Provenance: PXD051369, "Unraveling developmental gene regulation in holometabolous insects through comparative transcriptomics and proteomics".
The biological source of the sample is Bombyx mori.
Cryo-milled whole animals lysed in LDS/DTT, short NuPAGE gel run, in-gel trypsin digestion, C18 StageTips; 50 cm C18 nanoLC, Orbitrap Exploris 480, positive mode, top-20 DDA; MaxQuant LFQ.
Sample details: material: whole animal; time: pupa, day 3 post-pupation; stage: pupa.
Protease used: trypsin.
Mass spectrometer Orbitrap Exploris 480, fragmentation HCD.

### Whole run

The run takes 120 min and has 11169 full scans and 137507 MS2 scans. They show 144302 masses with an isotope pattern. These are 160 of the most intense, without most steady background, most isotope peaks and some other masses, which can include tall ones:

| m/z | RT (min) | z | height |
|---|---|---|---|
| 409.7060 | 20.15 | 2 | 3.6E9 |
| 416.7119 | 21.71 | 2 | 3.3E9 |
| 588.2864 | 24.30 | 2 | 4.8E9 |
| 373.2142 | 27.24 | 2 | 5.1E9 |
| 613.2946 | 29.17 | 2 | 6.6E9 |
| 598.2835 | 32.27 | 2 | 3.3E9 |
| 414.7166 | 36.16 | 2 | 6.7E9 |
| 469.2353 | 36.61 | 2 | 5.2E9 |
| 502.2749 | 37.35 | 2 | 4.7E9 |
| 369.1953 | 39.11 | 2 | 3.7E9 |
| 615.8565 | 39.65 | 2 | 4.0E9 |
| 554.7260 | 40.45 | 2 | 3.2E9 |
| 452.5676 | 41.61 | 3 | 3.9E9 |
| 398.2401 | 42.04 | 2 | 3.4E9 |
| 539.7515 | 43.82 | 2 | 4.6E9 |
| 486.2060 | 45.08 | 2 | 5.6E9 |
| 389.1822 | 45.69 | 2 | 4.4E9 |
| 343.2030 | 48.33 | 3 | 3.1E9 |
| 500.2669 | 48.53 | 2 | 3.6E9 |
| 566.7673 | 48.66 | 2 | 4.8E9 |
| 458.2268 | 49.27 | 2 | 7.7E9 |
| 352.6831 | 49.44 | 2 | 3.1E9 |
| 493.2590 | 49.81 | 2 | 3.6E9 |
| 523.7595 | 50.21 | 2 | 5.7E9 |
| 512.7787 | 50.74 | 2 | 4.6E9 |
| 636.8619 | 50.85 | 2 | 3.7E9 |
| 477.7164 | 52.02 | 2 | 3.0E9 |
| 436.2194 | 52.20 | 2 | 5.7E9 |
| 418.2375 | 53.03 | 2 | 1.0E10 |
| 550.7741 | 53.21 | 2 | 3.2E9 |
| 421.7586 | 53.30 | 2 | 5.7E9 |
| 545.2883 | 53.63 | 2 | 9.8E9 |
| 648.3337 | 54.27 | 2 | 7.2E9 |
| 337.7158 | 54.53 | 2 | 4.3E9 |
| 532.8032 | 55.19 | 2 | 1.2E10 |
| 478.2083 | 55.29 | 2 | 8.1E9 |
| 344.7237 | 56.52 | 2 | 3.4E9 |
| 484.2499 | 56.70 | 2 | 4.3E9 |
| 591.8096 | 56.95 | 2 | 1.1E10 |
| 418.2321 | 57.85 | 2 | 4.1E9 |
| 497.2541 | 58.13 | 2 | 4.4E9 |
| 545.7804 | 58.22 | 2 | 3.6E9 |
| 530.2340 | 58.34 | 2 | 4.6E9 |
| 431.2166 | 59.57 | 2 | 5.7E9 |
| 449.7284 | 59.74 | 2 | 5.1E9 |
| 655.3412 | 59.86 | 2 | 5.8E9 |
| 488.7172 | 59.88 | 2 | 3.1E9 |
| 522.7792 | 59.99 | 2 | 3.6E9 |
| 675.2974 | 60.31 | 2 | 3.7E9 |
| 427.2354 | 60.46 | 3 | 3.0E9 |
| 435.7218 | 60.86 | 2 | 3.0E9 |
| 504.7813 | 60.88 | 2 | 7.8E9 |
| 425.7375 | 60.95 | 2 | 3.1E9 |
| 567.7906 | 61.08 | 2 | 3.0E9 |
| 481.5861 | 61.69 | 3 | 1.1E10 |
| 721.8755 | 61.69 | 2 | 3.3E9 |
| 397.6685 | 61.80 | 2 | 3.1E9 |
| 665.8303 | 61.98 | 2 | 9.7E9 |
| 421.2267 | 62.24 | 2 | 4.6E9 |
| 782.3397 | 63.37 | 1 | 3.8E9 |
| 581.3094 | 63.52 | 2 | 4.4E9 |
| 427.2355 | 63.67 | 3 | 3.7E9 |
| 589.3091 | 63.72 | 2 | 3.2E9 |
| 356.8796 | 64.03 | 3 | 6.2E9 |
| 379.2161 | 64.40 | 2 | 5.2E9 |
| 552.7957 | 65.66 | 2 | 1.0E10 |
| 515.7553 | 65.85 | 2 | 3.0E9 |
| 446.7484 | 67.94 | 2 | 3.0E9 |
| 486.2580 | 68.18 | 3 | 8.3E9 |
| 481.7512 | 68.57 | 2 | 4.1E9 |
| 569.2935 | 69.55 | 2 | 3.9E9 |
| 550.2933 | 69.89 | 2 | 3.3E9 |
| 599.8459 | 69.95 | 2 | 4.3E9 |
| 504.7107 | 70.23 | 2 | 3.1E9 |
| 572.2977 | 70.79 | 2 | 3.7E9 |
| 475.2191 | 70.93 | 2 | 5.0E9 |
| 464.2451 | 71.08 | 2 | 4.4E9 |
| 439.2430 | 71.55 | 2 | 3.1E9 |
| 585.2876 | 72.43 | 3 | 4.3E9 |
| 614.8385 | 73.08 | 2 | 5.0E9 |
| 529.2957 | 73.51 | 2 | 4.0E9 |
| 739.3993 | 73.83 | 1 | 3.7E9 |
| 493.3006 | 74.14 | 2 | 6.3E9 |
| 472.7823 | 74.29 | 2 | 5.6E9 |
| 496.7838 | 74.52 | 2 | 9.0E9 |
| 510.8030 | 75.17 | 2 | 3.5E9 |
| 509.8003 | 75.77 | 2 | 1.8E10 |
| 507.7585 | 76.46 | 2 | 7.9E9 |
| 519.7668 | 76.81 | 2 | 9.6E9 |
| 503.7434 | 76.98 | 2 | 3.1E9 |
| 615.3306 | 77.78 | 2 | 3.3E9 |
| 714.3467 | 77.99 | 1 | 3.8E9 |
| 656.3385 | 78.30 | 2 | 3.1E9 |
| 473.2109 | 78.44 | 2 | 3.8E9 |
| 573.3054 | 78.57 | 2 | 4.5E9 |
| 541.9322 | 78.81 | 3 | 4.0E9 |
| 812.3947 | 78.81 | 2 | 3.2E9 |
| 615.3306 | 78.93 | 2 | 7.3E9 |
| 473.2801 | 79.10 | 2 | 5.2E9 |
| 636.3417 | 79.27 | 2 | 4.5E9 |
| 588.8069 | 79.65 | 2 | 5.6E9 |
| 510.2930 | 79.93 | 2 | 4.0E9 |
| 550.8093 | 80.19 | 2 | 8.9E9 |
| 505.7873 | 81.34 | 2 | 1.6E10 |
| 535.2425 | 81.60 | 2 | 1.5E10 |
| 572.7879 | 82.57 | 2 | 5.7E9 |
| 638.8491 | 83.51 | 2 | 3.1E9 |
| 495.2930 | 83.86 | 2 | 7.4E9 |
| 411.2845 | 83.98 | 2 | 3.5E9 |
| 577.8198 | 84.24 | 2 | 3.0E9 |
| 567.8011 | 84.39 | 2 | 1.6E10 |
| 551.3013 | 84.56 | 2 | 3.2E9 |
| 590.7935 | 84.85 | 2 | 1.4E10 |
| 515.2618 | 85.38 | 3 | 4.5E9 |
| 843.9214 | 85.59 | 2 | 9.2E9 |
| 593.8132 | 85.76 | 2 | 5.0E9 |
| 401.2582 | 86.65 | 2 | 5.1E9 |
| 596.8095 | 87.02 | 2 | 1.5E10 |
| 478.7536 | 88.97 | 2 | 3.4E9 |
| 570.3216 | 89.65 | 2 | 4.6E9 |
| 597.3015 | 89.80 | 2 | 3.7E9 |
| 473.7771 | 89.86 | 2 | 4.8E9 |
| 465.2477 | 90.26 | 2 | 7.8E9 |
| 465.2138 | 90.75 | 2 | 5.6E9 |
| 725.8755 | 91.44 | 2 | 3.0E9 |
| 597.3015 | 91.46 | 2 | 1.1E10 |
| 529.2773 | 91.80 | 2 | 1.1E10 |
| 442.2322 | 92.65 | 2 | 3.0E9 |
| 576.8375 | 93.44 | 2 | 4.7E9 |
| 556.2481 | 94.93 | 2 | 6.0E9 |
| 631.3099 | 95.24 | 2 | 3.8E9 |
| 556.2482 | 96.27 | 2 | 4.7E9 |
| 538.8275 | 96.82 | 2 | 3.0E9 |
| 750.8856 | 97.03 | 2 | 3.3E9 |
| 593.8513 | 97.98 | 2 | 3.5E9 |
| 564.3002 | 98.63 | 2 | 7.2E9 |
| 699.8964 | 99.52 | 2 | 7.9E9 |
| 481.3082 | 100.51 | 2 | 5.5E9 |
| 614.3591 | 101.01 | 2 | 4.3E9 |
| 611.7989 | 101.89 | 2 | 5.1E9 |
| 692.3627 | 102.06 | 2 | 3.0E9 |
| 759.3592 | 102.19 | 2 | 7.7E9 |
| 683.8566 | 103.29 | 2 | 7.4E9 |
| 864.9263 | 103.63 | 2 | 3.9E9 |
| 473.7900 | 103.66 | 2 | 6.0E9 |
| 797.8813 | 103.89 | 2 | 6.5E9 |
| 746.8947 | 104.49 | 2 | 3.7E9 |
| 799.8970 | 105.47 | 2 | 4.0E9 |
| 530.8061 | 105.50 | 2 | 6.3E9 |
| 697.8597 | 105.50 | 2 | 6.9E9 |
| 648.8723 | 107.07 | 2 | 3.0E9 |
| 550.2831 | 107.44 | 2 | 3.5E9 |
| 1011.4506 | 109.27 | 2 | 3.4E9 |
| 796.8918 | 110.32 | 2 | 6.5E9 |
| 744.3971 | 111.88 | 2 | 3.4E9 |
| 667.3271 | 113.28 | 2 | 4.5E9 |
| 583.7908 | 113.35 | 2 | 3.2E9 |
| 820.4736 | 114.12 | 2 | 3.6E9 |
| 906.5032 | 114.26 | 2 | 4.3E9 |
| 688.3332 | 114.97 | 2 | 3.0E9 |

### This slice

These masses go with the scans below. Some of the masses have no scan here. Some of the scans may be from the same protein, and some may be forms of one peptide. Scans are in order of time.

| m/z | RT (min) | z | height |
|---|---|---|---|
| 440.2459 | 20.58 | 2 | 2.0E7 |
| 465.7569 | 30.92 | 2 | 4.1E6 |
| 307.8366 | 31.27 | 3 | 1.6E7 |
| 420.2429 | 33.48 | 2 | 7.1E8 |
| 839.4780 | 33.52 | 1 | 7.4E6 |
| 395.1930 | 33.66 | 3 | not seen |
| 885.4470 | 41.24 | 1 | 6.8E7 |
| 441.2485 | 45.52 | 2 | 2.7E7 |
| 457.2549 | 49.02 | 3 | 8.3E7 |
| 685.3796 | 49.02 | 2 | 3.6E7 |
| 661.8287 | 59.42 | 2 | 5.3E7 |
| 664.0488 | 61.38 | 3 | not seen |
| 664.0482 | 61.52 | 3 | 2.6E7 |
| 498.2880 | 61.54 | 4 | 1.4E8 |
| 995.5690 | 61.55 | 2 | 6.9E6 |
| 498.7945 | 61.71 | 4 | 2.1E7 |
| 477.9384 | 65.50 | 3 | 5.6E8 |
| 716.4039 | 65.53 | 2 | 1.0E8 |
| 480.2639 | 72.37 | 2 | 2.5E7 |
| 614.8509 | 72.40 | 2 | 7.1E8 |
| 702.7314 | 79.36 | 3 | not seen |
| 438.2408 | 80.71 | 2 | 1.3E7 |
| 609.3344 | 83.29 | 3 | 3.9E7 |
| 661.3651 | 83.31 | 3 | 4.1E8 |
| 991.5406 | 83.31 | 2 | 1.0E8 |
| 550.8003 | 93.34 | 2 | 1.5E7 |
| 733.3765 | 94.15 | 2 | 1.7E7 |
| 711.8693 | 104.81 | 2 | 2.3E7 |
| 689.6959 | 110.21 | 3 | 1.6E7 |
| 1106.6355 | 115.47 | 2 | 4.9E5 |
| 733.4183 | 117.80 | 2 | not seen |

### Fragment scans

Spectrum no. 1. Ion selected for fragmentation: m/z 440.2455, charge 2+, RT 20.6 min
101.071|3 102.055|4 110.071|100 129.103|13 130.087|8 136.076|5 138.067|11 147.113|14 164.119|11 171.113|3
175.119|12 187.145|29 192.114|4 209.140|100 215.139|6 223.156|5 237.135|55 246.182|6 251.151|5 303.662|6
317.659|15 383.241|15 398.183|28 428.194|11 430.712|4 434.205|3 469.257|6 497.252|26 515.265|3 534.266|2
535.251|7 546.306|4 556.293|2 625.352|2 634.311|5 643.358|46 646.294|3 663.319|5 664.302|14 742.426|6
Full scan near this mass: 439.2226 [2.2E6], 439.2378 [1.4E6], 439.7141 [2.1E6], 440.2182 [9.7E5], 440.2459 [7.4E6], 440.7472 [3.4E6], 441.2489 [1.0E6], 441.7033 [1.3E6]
Candidate sequences:
* HVPYHVK [0.99]
Source protein: Putative cuticle protein (BmorCPG13, C0H6E0)
Explained peaks:
110.071: imm. H
129.103: y1-H2O
130.087: y1-NH3
136.076: imm. Y
147.113: y1
209.140: a2
237.135: b2
246.182: y2
317.659: b5^2
383.241: y3
398.183: internal-PYH
469.257: a4
497.252: b4
546.306: y4
634.311: b5
643.358: y5
742.426: y6

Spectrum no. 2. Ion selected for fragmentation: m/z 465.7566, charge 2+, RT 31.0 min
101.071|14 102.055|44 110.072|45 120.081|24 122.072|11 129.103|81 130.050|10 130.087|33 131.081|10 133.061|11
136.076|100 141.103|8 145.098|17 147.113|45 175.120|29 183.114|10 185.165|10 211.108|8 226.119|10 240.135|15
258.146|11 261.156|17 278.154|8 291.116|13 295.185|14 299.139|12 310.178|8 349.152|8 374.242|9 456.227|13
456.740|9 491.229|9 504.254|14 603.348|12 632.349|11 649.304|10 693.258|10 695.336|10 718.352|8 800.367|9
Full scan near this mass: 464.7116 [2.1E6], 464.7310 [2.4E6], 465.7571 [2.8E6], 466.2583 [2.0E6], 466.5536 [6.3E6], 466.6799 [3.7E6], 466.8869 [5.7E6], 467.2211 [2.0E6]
Candidate sequences: unidentified

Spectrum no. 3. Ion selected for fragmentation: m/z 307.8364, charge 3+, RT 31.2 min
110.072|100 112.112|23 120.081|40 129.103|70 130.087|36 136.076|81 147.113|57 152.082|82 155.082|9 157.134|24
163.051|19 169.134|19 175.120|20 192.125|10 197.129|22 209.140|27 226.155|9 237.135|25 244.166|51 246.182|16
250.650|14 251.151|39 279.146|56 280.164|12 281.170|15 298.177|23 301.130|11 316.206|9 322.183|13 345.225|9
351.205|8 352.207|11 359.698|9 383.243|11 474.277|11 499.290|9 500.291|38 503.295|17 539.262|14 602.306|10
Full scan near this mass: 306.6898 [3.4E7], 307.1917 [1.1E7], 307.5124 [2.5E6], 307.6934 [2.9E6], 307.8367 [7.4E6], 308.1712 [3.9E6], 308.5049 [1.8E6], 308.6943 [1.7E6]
Against scan 1, this peptide measures about 42.01 Da heavier. Shared peaks include that scan's y1, y2 and y3. Shifted by that mass: scan 1's b2 to 279.146, b4 to 539.262.
Candidate sequences:
* [Acetyl]-HVPYHVK [0.55]
Source protein: Putative cuticle protein (BmorCPG13, C0H6E0), if the peptide is right
Explained peaks:
110.072: imm. H
129.103: y1-H2O
130.087: y1-NH3
136.076: imm. Y
147.113: y1
152.082: a1
169.134: internal-VP-CO
192.125: y3^2
197.129: internal-VP
209.140: internal-HV-CO
237.135: internal-HV
246.182: y2
251.151: a2
279.146: b2
301.130: internal-YH
322.183: y5^2
383.243: y3
539.262: b4

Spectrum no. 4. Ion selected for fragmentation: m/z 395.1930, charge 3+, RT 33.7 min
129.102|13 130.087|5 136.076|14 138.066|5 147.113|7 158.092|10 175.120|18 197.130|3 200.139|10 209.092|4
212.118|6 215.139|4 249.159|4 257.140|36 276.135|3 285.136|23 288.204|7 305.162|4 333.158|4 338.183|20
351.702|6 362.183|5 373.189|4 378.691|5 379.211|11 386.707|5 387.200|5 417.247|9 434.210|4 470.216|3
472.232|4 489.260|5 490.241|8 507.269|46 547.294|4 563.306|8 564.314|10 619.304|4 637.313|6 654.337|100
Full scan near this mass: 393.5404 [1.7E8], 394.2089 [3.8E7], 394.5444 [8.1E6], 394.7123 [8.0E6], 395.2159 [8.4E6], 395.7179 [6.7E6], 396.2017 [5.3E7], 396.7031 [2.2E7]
Candidate sequences: none found

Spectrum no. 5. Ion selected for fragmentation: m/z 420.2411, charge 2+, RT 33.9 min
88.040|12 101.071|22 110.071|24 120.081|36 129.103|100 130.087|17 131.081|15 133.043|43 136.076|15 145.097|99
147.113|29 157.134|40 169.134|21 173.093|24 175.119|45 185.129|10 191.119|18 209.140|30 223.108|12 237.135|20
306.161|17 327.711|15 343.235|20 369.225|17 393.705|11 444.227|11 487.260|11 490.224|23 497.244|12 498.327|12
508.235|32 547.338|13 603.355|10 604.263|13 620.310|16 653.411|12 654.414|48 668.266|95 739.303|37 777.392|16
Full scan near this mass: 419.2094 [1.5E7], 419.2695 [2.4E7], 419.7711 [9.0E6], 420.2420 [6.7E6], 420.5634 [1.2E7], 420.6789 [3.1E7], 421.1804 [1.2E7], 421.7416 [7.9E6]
Candidate sequences:
* HVPYPVK [0.95]
Source protein: Putative cuticle protein (BmorCPG13, C0H6E0)
Explained peaks:
110.071: imm. H
129.103: y1-H2O
130.087: y1-NH3
136.076: imm. Y
147.113: y1
209.140: a2
237.135: b2
343.235: y3
603.355: y5

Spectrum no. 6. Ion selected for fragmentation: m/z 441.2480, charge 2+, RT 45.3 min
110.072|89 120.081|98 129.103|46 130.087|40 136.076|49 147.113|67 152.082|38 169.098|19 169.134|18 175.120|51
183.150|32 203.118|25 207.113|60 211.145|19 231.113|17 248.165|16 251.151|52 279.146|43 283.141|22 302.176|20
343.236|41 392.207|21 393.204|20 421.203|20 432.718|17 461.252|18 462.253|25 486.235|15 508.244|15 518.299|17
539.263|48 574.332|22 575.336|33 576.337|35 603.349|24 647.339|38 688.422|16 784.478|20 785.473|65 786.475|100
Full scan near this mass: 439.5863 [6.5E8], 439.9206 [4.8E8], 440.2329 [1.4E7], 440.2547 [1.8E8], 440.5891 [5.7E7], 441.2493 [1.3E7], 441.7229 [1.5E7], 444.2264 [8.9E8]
Against scan 5, the neutral mass is about 42.01 Da heavier. The peaks in common include that scan's y1, y3 and y5. Moved by the same mass: scan 5's b2 to 279.146.
Candidate sequences:
* [Acetyl]-HVPYPVK [0.65]
Source protein: Putative cuticle protein (BmorCPG13, C0H6E0), if the peptide is right
Explained peaks:
110.072: imm. H
129.103: y1-H2O
130.087: y1-NH3
136.076: imm. Y
147.113: y1
152.082: a1
251.151: a2
279.146: b2
302.176: y5^2
343.236: y3
539.263: b4
603.349: y5

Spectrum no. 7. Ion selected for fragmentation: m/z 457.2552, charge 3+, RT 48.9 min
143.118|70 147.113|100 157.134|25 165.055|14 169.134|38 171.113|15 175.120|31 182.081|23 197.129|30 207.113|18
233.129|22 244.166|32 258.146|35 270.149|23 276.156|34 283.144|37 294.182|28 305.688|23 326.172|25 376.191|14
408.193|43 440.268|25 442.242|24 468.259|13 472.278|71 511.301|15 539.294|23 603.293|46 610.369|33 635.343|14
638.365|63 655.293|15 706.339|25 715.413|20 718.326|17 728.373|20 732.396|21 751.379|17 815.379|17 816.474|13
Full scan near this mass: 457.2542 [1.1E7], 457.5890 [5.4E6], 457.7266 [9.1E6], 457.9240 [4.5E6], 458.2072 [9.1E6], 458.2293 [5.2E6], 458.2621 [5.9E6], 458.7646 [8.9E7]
Candidate sequences:
* AVDRPVPYPVEK [0.99]
Source protein: Putative cuticle protein (BmorCPG13, C0H6E0)
Explained peaks:
143.118: a2
147.113: y1
169.134: internal-PV-CO
171.113: b2
197.129: internal-PV
258.146: a3
270.149: b5^2
276.156: y2
294.182: internal-PVP
326.172: internal-PVE
442.242: b4
468.259: internal-VDRP
472.278: y4
511.301: a5
539.294: b5
610.369: a6
635.343: y5
638.365: b6
732.396: y6

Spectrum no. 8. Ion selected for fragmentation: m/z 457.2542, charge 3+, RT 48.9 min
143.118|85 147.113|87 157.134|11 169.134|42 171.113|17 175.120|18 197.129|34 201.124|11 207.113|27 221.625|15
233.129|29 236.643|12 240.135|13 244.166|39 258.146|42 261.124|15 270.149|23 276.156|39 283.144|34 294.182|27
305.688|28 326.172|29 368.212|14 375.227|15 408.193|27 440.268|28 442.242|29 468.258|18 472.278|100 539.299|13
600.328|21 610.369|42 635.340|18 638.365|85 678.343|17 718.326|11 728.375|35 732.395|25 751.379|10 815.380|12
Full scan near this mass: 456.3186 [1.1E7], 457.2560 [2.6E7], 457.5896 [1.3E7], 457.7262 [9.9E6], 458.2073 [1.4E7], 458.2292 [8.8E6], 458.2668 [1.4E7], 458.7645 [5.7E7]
Same precursor as scan 7 and at about the same time. The peaks in common include scan 7's b5, b5^2, b6, y1, y2, y4, y5 and y6.
Candidate sequences:
* AVDRPVPYPVEK [0.99]
Source protein: Putative cuticle protein (BmorCPG13, C0H6E0)
Explained peaks:
143.118: a2
147.113: y1
169.134: internal-PV-CO
171.113: b2
197.129: internal-PV
221.625: b4^2
233.129: internal-PY-CO
236.643: y4^2
258.146: a3
261.124: internal-PY
270.149: b5^2
276.156: y2
294.182: internal-PVP
326.172: internal-PVE
368.212: b7^2
375.227: y3
442.242: b4
468.258: internal-VDRP
472.278: y4
539.299: b5
600.328: y10^2
610.369: a6
635.340: y5
638.365: b6
732.395: y6

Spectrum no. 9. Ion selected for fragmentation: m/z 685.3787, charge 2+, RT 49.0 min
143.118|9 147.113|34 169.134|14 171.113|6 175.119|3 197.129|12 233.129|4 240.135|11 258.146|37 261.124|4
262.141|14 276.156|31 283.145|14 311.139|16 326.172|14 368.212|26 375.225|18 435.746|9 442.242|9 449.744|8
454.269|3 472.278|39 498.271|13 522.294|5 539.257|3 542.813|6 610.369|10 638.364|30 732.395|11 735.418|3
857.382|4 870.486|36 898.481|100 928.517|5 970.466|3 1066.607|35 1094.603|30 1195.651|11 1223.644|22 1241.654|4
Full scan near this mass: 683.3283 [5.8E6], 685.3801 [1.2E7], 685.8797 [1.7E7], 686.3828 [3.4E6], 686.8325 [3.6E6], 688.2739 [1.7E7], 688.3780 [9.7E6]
The same neutral mass as scan 7, in a different charge state and at about the same time. The peaks in common include scan 7's b2, b4, b6, y1, y2, y4 and y6.
Candidate sequences:
* AVDRPVPYPVEK [0.99]
Source protein: Putative cuticle protein (BmorCPG13, C0H6E0)
Explained peaks:
143.118: a2
147.113: y1
169.134: internal-PV-CO
171.113: b2
197.129: internal-PV
233.129: internal-PY-CO
258.146: a3
261.124: internal-PY
276.156: y2
326.172: internal-PVE
368.212: b7^2
375.225: y3
442.242: b4
449.744: b8^2
454.269: y4-H2O
472.278: y4
498.271: b9^2
542.813: y9^2
610.369: a6
638.364: b6
732.395: y6
735.418: b7
870.486: a8
898.481: b8
928.517: y8
1066.607: y9-H2O
1094.603: b10
1195.651: a11
1223.644: b11

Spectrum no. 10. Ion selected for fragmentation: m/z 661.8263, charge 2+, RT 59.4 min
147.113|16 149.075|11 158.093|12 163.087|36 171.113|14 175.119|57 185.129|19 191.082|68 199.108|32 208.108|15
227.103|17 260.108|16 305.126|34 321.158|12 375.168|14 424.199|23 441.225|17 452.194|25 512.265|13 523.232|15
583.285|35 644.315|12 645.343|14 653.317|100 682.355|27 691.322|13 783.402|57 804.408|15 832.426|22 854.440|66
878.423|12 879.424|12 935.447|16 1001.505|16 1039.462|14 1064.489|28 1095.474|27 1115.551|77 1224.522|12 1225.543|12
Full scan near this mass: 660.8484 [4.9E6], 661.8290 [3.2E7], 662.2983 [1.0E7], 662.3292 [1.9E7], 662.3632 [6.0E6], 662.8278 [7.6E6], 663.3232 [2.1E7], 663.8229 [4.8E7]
Candidate sequences:
* IAVC[Carbamidomethyl]QMTSVADK [0.90]
Source protein: Nitrilase and fragile histidine triad fusion protein NitFhit (A0A8R2AP22)
Explained peaks:
147.113: y1
185.129: b2
653.317: parent-NH3^2
879.424: y8
1039.462: y9
Probable second peptide in the scan: MQEMLEQMQR/2 at m/z 662.30, with y1 175.119, b2 260.108, y5 691.322, y6 804.408, y7 935.447, y8 1064.489

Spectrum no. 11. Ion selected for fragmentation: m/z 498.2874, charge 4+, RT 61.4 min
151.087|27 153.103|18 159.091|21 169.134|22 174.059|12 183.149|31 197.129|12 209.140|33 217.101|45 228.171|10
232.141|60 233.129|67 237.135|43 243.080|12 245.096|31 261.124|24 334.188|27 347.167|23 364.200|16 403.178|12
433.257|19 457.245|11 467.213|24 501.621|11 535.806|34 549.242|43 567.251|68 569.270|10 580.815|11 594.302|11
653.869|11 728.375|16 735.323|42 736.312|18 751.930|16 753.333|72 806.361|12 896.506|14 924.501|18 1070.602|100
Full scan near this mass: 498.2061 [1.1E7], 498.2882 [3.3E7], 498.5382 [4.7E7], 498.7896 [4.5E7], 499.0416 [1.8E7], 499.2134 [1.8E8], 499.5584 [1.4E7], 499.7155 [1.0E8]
Candidate sequences:
* KVPYPVHVPVDRPYPVK [0.90]
Source protein: Putative cuticle protein (BmorCPG13, C0H6E0)
Explained peaks:
228.171: b2
501.621: y13^3
535.806: y9^2
653.869: y11^2
751.930: y13^2
1070.602: y9

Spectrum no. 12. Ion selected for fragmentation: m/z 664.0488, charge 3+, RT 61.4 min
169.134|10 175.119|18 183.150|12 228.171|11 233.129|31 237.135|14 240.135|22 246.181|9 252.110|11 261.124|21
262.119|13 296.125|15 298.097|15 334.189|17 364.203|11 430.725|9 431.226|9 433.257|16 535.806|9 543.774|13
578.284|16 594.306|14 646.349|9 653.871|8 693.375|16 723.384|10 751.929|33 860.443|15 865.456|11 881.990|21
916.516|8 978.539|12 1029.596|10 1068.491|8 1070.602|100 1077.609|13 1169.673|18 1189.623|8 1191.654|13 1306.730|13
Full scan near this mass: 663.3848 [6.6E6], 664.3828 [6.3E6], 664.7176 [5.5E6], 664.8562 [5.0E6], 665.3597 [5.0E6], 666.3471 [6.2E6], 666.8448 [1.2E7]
Same neutral mass as scan 11, in a different charge state and at about the same time. Shared peaks include scan 11's b2, y9, y9^2, y11^2 and y13^2.
Candidate sequences:
* KVPYPVHVPVDRPYPVK [0.90]
Source protein: Putative cuticle protein (BmorCPG13, C0H6E0)
Explained peaks:
228.171: b2
246.181: y2
334.189: internal-PVH
433.257: internal-PVHV
535.806: y9^2
594.306: internal-PYPVH
653.871: y11^2
693.375: internal-PYPVHV
751.929: y13^2
881.990: y15^2
1070.602: y9
1169.673: y10
1306.730: y11

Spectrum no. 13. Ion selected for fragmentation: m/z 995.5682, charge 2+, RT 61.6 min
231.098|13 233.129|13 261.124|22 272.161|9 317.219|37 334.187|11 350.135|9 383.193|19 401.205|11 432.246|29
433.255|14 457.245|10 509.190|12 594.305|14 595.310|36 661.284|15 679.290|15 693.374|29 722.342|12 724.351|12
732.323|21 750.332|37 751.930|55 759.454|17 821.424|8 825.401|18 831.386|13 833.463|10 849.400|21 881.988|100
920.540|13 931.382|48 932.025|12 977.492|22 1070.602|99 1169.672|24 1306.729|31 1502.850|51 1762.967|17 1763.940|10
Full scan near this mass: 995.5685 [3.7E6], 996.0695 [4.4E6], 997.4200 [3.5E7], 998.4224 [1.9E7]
The same neutral mass as scan 12, in a different charge state and at about the same time. The peaks in common include scan 12's y9, y10, y11, y13^2 and y15^2.
Candidate sequences:
* KVPYPVHVPVDRPYPVK [0.90]
Source protein: Putative cuticle protein (BmorCPG13, C0H6E0)
Explained peaks:
233.129: internal-PY-CO
261.124: internal-PY
334.187: internal-PVH
433.255: internal-PVHV
457.245: internal-VPYP
594.305: internal-PYPVH
693.374: internal-PYPVHV
751.930: y13^2
759.454: y6
833.463: y14^2
881.988: y15^2
920.540: b8
1070.602: y9
1169.672: y10
1306.729: y11
1502.850: y13
1762.967: y15

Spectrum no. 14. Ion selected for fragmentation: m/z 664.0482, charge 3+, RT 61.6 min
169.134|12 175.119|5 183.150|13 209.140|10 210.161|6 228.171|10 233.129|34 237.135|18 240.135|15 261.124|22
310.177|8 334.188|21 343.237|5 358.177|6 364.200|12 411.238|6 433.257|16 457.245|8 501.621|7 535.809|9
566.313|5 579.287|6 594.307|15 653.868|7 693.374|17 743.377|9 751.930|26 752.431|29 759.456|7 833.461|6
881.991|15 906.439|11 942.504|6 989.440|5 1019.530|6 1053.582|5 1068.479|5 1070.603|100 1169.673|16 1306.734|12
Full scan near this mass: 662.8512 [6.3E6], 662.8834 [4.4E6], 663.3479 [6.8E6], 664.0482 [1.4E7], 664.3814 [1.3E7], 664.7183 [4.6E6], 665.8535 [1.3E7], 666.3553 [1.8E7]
The same neutral mass as scan 13, in a different charge state and at about the same time. Recurring here: that scan's y6, y9, y10, y11, y13^2, y14^2 and y15^2.
Candidate sequences:
* KVPYPVHVPVDRPYPVK [0.99]
Source protein: Putative cuticle protein (BmorCPG13, C0H6E0)
Explained peaks:
209.140: internal-VH-CO
210.161: b2-H2O
228.171: b2
233.129: internal-PY-CO
237.135: internal-VH
261.124: internal-PY
334.188: internal-PVH
343.237: y3
358.177: internal-PYP
411.238: b7^2
433.257: internal-PVHV
457.245: internal-VPYP
535.809: y9^2
594.307: internal-PYPVH
653.868: y11^2
693.374: internal-PYPVHV
751.930: y13^2
752.431: y13^2+i
759.456: y6
833.461: y14^2
881.991: y15^2
1053.582: y9-NH3
1070.603: y9
1169.673: y10
1306.734: y11

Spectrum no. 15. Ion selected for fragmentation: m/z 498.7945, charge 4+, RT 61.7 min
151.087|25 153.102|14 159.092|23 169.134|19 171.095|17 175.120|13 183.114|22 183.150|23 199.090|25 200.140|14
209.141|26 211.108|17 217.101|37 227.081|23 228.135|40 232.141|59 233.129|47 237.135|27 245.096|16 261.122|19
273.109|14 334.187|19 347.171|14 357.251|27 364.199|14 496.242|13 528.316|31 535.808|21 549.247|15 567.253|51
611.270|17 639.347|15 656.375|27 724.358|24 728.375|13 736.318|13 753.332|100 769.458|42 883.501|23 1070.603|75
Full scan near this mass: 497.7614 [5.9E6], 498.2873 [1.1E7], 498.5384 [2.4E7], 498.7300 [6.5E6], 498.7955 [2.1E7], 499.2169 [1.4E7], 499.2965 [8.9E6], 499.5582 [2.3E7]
Candidate sequences: unknown

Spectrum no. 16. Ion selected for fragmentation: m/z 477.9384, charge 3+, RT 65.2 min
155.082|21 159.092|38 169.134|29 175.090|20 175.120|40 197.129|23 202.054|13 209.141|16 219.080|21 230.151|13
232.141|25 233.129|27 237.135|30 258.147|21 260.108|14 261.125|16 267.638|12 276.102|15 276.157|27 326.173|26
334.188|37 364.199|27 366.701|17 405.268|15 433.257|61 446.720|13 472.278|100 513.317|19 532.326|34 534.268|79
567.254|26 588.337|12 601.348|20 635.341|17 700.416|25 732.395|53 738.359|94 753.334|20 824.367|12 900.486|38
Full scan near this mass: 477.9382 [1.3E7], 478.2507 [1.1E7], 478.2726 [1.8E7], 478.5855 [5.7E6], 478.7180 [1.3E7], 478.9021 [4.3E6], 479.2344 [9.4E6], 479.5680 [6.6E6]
Candidate sequences:
* VPVHVPAPYPVEK [0.99]
Source protein: Putative cuticle protein (BmorCPG13, C0H6E0)
Explained peaks:
169.134: a2
197.129: b2
258.147: y2-H2O
276.157: y2
326.173: internal-PVE
334.188: internal-PVH
366.701: y6^2
433.257: b4
472.278: y4
532.326: b5
601.348: internal-PVHVPA
635.341: y5
700.416: b7
732.395: y6
900.486: y8

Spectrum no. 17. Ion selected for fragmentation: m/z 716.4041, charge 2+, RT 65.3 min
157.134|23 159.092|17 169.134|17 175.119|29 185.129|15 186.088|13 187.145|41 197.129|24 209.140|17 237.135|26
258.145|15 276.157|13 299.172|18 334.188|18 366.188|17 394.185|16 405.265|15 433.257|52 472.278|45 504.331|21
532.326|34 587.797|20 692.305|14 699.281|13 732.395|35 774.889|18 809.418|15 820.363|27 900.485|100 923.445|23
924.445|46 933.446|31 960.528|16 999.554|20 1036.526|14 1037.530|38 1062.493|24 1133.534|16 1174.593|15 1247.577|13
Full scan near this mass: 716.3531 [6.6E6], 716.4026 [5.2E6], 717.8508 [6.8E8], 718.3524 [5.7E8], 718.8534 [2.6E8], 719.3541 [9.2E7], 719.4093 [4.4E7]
Same neutral mass as scan 16, in a different charge state and at about the same time. The peaks in common include that scan's b2, b4, b5, y2, y4, y6 and y8.
Candidate sequences:
* VPVHVPAPYPVEK [0.99]
Source protein: Putative cuticle protein (BmorCPG13, C0H6E0)
Explained peaks:
169.134: a2
197.129: b2
258.145: y2-H2O
276.157: y2
334.188: internal-PVH
405.265: a4
433.257: b4
472.278: y4
504.331: a5
532.326: b5
732.395: y6
900.485: y8
960.528: b9
999.554: y9

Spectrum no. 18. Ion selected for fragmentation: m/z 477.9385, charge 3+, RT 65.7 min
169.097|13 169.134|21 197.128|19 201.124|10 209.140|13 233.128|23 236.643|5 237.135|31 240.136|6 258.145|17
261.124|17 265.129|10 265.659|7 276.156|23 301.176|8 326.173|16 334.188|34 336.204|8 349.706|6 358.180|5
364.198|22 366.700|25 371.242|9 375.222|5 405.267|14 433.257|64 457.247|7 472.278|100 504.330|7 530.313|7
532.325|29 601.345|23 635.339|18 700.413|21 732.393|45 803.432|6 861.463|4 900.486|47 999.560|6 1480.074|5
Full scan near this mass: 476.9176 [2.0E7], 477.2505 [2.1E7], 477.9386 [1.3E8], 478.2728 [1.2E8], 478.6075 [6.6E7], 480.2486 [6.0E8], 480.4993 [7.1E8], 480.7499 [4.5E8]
Same neutral mass as scan 17, at another charge and at about the same time. Recurring here: scan 17's b2, b4, b5, y2, y4, y6, y8 and y9.
Candidate sequences:
* VPVHVPAPYPVEK [0.99]
Source protein: Putative cuticle protein (BmorCPG13, C0H6E0)
Explained peaks:
169.097: internal-PA
169.134: a2
197.128: b2
209.140: internal-VH-CO
233.128: internal-PY-CO
236.643: y4^2
237.135: internal-VH
258.145: y2-H2O
261.124: internal-PY
276.156: y2
326.173: internal-PVE
334.188: internal-PVH
336.204: internal-VHV
358.180: internal-PYP
366.700: y6^2
375.222: y3
433.257: b4
457.247: internal-PYPV
472.278: y4
504.330: a5
530.313: internal-PVHVP
532.325: b5
601.345: internal-PVHVPA
635.339: y5
700.413: b7
732.393: y6
803.432: y7
900.486: y8
999.560: y9

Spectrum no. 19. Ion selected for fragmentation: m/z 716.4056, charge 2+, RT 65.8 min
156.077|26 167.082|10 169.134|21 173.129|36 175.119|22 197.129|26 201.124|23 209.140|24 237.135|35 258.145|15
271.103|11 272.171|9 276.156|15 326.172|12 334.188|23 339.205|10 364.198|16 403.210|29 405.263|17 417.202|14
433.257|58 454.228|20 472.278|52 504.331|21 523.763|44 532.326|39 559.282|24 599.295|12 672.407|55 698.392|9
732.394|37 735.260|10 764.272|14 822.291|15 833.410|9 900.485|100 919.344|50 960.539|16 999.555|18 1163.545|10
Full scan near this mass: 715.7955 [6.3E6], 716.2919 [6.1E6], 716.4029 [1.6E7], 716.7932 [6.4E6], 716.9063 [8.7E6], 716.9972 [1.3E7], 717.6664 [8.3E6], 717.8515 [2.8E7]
Same neutral mass as scan 18, at another charge and at about the same time. The peaks in common include scan 18's b2, b4, b5, y2, y4, y6, y8 and y9.
Candidate sequences:
* VPVHVPAPYPVEK [0.99]
Source protein: Putative cuticle protein (BmorCPG13, C0H6E0)
Explained peaks:
169.134: a2
197.129: b2
258.145: y2-H2O
276.156: y2
326.172: internal-PVE
334.188: internal-PVH
405.263: a4
433.257: b4
472.278: y4
504.331: a5
532.326: b5
732.394: y6
900.485: y8
960.539: b9
999.555: y9
Probable second peptide in the scan: SLFHNPHVNALPSGYEDDH/3 at m/z 717.00, with y1 156.077, b2 201.124, y2 271.103, b5 599.295, y6 735.260, y7 822.291, b7 833.410, y8 919.344

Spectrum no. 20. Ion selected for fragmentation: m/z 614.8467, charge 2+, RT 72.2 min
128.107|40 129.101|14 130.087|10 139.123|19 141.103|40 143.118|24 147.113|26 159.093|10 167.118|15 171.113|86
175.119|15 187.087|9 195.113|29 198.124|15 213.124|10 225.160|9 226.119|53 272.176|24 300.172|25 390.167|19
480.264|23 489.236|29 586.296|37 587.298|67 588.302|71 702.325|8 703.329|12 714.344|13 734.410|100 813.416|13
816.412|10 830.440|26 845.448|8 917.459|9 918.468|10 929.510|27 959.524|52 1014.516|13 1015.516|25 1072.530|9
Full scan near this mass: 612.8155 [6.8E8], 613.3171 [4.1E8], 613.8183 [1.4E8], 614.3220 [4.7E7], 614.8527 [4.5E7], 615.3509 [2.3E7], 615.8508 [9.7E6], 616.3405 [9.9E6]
Candidate sequences:
* VAVPQPYEVVK [0.65]
Source protein: Putative cuticle protein (BmorCPG13, C0H6E0), if the peptide is right
Explained peaks:
129.101: y1-H2O
130.087: y1-NH3
143.118: a2
147.113: y1
171.113: b2
390.167: internal-PYE
480.264: y8^2
489.236: internal-PYEV
588.302: internal-PYEVV
714.344: internal-PQPYEV
734.410: y6
845.448: y7-NH3
959.524: y8

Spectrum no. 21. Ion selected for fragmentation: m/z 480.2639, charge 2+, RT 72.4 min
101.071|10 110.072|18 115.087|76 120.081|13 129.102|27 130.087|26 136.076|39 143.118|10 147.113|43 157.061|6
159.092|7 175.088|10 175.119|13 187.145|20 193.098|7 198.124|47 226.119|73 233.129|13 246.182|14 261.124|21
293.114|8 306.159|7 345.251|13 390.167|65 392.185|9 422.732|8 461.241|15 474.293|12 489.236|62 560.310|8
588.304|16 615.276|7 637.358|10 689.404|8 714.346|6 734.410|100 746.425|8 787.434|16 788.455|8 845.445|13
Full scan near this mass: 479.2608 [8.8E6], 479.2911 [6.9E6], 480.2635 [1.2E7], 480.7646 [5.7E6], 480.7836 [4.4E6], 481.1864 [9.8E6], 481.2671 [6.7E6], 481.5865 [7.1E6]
Candidate sequences:
* PQPYEVVK [0.99]
Source protein: Putative cuticle protein (BmorCPG13, C0H6E0)
Explained peaks:
101.071: imm. Q
129.102: y1-H2O
130.087: y1-NH3
136.076: imm. Y
147.113: y1
198.124: a2
226.119: b2
233.129: internal-PY-CO
246.182: y2
261.124: internal-PY
293.114: internal-YE
345.251: y3
390.167: internal-PYE
392.185: internal-YEV
422.732: y7-H2O^2
474.293: y4
489.236: internal-PYEV
588.304: internal-PYEVV
615.276: b5
637.358: y5
714.346: b6
734.410: y6
845.445: y7-NH3

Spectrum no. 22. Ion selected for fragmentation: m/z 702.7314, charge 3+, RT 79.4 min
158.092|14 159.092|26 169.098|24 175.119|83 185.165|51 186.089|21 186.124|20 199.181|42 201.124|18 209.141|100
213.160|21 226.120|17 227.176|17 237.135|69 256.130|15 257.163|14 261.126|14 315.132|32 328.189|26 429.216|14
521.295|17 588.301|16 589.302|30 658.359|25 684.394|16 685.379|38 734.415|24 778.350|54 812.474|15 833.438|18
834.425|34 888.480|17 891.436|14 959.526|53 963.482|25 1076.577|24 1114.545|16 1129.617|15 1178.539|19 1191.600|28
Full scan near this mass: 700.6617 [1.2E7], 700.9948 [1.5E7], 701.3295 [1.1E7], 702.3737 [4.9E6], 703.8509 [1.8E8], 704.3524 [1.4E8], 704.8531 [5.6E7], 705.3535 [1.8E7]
Candidate sequences:
* HVPYPVK[Carbamidomethyl]VAVPQPYEVVK [0.35]
Source protein: Putative cuticle protein (BmorCPG13, C0H6E0), if the peptide is right
Explained peaks:
209.141: a2
237.135: b2
328.189: internal-EVV
588.301: internal-PYEVV
734.415: y6
959.526: y8
1129.617: y10

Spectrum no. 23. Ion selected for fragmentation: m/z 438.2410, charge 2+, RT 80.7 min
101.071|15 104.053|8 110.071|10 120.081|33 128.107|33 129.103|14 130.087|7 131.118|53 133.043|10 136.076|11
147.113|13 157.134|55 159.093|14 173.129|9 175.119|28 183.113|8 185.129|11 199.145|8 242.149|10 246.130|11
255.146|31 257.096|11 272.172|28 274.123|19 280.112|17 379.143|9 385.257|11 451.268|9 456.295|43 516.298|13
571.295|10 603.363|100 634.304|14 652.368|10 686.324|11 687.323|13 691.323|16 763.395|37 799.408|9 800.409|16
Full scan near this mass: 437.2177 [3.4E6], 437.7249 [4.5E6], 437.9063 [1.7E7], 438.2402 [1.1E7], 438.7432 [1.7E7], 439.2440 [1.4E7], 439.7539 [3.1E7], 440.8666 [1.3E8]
Candidate sequences: no peptide assigned

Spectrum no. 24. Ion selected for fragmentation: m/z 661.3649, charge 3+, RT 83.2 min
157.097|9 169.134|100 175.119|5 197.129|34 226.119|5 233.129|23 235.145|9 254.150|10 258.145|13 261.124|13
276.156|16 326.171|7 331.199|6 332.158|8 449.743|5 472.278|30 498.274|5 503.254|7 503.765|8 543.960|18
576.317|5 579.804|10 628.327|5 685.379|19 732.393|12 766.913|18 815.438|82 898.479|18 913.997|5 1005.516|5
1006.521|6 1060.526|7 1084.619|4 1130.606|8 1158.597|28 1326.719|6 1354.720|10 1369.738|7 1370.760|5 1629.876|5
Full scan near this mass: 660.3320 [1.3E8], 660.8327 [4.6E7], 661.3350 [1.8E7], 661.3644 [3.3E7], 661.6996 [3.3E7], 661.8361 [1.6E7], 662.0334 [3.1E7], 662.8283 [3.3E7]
Compared with scan 7, the neutral mass is about 612.33 Da heavier. The peaks in common include that scan's y2, y4 and y6. Shifted by that mass, divided by the ion's charge: scan 7's b5^2 to 576.317 (b11^2 here).
Candidate sequences:
* GVPVPYAVDRPVPYPVEK [0.99]
Source protein: Putative cuticle protein (BmorCPG13, C0H6E0)
Explained peaks:
157.097: b2
169.134: internal-VP-CO
197.129: internal-VP
233.129: internal-PY-CO
254.150: b3
258.145: y2-H2O
261.124: internal-PY
276.156: y2
326.171: internal-PVE
472.278: y4
576.317: b11^2
685.379: y12^2
732.393: y6
766.913: y13^2
815.438: y14^2
898.479: b9
1084.619: y9
1369.738: y12
1629.876: y14

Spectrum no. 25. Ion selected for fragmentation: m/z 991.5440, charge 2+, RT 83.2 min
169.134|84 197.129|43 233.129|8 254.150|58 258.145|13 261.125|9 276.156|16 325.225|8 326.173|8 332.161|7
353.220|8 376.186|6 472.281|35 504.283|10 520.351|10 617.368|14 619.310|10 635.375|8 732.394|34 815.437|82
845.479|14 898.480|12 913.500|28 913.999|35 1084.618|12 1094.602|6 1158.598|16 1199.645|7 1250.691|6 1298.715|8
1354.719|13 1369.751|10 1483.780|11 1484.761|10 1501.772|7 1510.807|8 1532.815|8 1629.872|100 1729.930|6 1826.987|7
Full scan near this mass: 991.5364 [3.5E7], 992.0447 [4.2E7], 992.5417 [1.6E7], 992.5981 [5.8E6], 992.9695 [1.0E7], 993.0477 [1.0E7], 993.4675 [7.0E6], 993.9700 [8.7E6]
The same neutral mass as scan 24, in a different charge state and at about the same time. Recurring here: that scan's b3, y2, y4, y6, y9, y12, y14 and y14^2.
Candidate sequences:
* GVPVPYAVDRPVPYPVEK [0.99]
Source protein: Putative cuticle protein (BmorCPG13, C0H6E0)
Explained peaks:
169.134: internal-VP-CO
197.129: internal-VP
233.129: internal-PY-CO
254.150: b3
258.145: y2-H2O
261.125: internal-PY
276.156: y2
325.225: a4
326.173: internal-PVE
332.161: internal-PYA
353.220: b4
472.281: y4
732.394: y6
815.437: y14^2
913.500: y16^2
913.999: y16^2+i
1084.618: y9
1199.645: y10
1250.691: b12
1298.715: y11
1369.751: y12
1510.807: b14
1532.815: y13
1629.872: y14

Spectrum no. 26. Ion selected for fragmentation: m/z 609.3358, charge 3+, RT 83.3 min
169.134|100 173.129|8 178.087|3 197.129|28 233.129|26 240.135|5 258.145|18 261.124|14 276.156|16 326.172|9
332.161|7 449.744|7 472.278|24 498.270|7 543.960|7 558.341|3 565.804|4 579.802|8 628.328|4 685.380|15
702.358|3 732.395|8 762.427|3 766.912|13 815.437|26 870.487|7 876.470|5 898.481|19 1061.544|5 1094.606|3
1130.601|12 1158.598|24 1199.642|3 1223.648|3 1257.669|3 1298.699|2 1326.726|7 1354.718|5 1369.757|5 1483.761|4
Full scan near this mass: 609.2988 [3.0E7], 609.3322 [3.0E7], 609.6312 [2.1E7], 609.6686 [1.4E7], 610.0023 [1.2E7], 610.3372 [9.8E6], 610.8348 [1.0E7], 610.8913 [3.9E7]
Compared with scan 24, the neutral mass is about 156.09 Da lighter. The two peak together, so the shorter may have broken off the longer in the ion source. Shared peaks include that scan's y2, y4, y6, y12, y12^2, y13^2 and y14^2. Moved by the same mass, divided by the ion's charge: that scan's b11^2 to 498.270 (b9^2 here).
Candidate sequences:
* PVPYAVDRPVPYPVEK [0.99]
Source protein: Putative cuticle protein (BmorCPG13, C0H6E0)
Explained peaks:
169.134: a2
197.129: b2
233.129: internal-PY-CO
258.145: y2-H2O
261.124: internal-PY
276.156: y2
326.172: internal-PVE
332.161: internal-PYA
449.744: b8^2
472.278: y4
498.270: b9^2
543.960: y14^3
685.380: y12^2
702.358: internal-PYAVDR
732.395: y6
766.912: y13^2
815.437: y14^2
870.487: a8
898.481: b8
1094.606: b10
1199.642: y10
1326.726: a12
1354.718: b12
1369.757: y12

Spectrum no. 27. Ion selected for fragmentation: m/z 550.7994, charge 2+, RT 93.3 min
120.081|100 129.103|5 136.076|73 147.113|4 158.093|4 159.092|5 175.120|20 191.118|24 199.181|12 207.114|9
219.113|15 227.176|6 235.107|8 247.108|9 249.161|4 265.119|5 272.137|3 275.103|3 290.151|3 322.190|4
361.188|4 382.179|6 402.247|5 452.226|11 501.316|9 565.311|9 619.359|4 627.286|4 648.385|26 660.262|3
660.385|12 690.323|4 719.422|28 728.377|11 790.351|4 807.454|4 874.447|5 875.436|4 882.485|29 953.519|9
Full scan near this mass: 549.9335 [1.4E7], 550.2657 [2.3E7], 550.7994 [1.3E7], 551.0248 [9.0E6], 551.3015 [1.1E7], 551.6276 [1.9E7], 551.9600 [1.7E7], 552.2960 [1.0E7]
Candidate sequences:
* FAYAFVNLR [0.99]
Source protein: Nitrilase and fragile histidine triad fusion protein NitFhit (A0A8R2AP22)
Explained peaks:
120.081: imm. F
136.076: imm. Y
158.093: y1-NH3
175.120: y1
191.118: a2
207.114: internal-AY-CO
219.113: b2
235.107: internal-AY
361.188: internal-FVN
382.179: b3
402.247: y3
501.316: y4
648.385: y5
719.422: y6
882.485: y7
953.519: y8

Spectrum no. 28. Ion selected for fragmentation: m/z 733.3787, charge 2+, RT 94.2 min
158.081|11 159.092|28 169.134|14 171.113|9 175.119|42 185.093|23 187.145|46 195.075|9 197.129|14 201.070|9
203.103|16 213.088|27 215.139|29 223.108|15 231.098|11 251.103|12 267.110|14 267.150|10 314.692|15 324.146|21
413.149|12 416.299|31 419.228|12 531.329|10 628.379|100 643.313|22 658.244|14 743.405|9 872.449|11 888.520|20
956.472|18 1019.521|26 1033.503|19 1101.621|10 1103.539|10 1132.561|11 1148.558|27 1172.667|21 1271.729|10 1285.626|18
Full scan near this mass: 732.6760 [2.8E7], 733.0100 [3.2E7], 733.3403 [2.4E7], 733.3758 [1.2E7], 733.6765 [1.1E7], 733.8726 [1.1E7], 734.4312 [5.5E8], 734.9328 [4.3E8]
Candidate sequences:
* AVYVEDLWVSER [0.50]
Source protein: N-acetyltransferase domain-containing protein (A0A8R2G8R1), if the peptide is right
Explained peaks:
159.092: imm. W
171.113: b2
175.119: y1
1033.503: y8
1132.561: y9

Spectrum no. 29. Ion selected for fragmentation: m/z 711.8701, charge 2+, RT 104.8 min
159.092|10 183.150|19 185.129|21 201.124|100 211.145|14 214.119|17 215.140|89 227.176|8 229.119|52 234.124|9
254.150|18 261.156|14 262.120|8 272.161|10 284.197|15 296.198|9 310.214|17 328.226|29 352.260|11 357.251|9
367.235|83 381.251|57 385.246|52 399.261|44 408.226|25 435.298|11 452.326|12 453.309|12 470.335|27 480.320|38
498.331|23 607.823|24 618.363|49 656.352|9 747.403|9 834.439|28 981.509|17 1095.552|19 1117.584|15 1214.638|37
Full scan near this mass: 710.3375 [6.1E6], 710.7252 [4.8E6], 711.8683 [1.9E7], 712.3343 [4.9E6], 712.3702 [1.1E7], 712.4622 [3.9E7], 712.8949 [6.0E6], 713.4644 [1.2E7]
Candidate sequences:
* DIVNFSEPIFGGK [0.99]
Source protein: Nitrilase and fragile histidine triad fusion protein NitFhit (A0A8R2AP22)
Explained peaks:
201.124: a2
229.119: b2
261.156: y3
262.120: internal-FGG
408.226: y4
618.363: y6
747.403: y7
834.439: y8
981.509: y9
1095.552: y10

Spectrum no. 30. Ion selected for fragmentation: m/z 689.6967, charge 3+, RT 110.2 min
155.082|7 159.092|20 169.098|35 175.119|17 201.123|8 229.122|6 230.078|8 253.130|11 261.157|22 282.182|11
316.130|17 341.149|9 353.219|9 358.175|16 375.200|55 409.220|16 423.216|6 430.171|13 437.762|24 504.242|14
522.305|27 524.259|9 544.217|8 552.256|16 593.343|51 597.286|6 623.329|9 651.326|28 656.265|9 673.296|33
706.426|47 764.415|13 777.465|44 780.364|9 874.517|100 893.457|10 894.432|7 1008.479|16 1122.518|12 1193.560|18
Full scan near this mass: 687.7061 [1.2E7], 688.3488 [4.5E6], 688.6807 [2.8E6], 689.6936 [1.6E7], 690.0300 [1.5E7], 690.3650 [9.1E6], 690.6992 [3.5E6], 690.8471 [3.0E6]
Candidate sequences:
* LDWHVLEDNAPALALYAR [0.99]
Source protein: N-acetyltransferase domain-containing protein (A0A8R2G8R1)
Explained peaks:
159.092: imm. W
169.098: internal-AP
175.119: y1
201.123: a2
229.122: b2
230.078: internal-DN
282.182: internal-PAL
353.219: internal-APAL
409.220: y3
423.216: internal-WHV
437.762: y8^2
522.305: y4
524.259: a4
552.256: b4
593.343: y5
597.286: b10^2
623.329: a5
651.326: b5
706.426: y6
764.415: b6
777.465: y7
874.517: y8
893.457: b7
1008.479: b8
1122.518: b9
1193.560: b10

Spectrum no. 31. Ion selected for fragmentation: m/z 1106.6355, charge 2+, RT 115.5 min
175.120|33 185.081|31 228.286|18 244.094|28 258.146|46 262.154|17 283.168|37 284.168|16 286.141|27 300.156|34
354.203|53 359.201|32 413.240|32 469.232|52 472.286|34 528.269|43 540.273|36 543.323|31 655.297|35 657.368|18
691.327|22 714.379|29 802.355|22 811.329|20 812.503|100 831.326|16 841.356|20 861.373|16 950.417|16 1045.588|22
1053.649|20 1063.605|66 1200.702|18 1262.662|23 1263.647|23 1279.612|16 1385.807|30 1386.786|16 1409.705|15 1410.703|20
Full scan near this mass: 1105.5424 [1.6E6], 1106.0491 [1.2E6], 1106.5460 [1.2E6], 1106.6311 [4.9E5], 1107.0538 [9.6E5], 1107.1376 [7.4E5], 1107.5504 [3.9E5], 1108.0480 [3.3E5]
Candidate sequences: unknown

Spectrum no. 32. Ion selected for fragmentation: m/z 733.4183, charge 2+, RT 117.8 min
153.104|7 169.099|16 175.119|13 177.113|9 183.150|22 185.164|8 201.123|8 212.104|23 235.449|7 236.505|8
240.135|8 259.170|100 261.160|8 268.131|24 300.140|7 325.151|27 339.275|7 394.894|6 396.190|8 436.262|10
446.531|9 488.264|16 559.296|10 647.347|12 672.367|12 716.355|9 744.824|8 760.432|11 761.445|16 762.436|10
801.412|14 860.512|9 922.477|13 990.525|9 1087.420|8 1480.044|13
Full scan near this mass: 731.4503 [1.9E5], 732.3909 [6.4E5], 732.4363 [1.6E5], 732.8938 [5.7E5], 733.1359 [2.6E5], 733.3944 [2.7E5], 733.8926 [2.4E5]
Candidate sequences: unassigned

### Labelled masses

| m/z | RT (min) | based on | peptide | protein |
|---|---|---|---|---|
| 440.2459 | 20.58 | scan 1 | HVPYHVK | BmorCPG13 |
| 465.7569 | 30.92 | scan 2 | unknown | - |
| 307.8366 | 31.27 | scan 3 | [Acetyl]-HVPYHVK (uncertain) | BmorCPG13, if the peptide is right |
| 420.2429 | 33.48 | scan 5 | HVPYPVK | BmorCPG13 |
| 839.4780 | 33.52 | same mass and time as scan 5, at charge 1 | HVPYPVK | BmorCPG13 |
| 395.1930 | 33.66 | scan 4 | unknown | - |
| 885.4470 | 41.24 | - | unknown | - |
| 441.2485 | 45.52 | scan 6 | [Acetyl]-HVPYPVK (uncertain) | BmorCPG13, if the peptide is right |
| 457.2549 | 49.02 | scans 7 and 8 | AVDRPVPYPVEK | BmorCPG13 |
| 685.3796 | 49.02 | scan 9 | AVDRPVPYPVEK | BmorCPG13 |
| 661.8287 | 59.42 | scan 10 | IAVC[Carbamidomethyl]QMTSVADK | Nitrilase and fragile histidine triad fusion protein NitFhit (A0A8R2AP22) |
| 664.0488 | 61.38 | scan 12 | KVPYPVHVPVDRPYPVK | BmorCPG13 |
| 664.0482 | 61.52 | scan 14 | KVPYPVHVPVDRPYPVK | BmorCPG13 |
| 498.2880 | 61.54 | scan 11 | KVPYPVHVPVDRPYPVK | BmorCPG13 |
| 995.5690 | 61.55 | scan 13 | KVPYPVHVPVDRPYPVK | BmorCPG13 |
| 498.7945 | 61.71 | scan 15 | unknown | - |
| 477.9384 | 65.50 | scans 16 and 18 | VPVHVPAPYPVEK | BmorCPG13 |
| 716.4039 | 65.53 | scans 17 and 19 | VPVHVPAPYPVEK | BmorCPG13 |
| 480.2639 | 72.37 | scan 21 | PQPYEVVK | BmorCPG13 |
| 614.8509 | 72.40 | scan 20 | VAVPQPYEVVK (uncertain) | BmorCPG13, if the peptide is right |
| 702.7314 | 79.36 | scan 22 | HVPYPVK[Carbamidomethyl]VAVPQPYEVVK (only a guess) | BmorCPG13, if the peptide is right |
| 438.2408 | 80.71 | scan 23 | unknown | - |
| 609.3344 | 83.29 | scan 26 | PVPYAVDRPVPYPVEK | BmorCPG13 |
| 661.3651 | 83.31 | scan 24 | GVPVPYAVDRPVPYPVEK | BmorCPG13 |
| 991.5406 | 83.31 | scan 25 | GVPVPYAVDRPVPYPVEK | BmorCPG13 |
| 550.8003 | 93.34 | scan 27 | FAYAFVNLR | Nitrilase and fragile histidine triad fusion protein NitFhit (A0A8R2AP22) |
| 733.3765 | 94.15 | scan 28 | AVYVEDLWVSER (uncertain) | N-acetyltransferase domain-containing protein (A0A8R2G8R1), if the peptide is right |
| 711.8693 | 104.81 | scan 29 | DIVNFSEPIFGGK | Nitrilase and fragile histidine triad fusion protein NitFhit (A0A8R2AP22) |
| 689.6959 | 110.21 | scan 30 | LDWHVLEDNAPALALYAR | N-acetyltransferase domain-containing protein (A0A8R2G8R1) |
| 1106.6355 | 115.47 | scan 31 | unknown | - |
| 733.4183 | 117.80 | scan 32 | unknown | - |

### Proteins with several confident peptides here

- Scans 1, 5, 7, 8, 9, 11, 12, 13, 14, 16, 17, 18, 19, 21, 24, 25 and 26: 8 peptides of Putative cuticle protein (BmorCPG13, C0H6E0). These scans cover residues 96-120, 124-138 and 143-172 of its 368 residues. Scans 3, 6, 20 and 22 may belong here too.
- Scans 10, 27 and 29: 3 peptides of Nitrilase and fragile histidine triad fusion protein NitFhit (A0A8R2AP22). These scans cover residues 37-48, 85-97 and 361-369 of its 501 residues.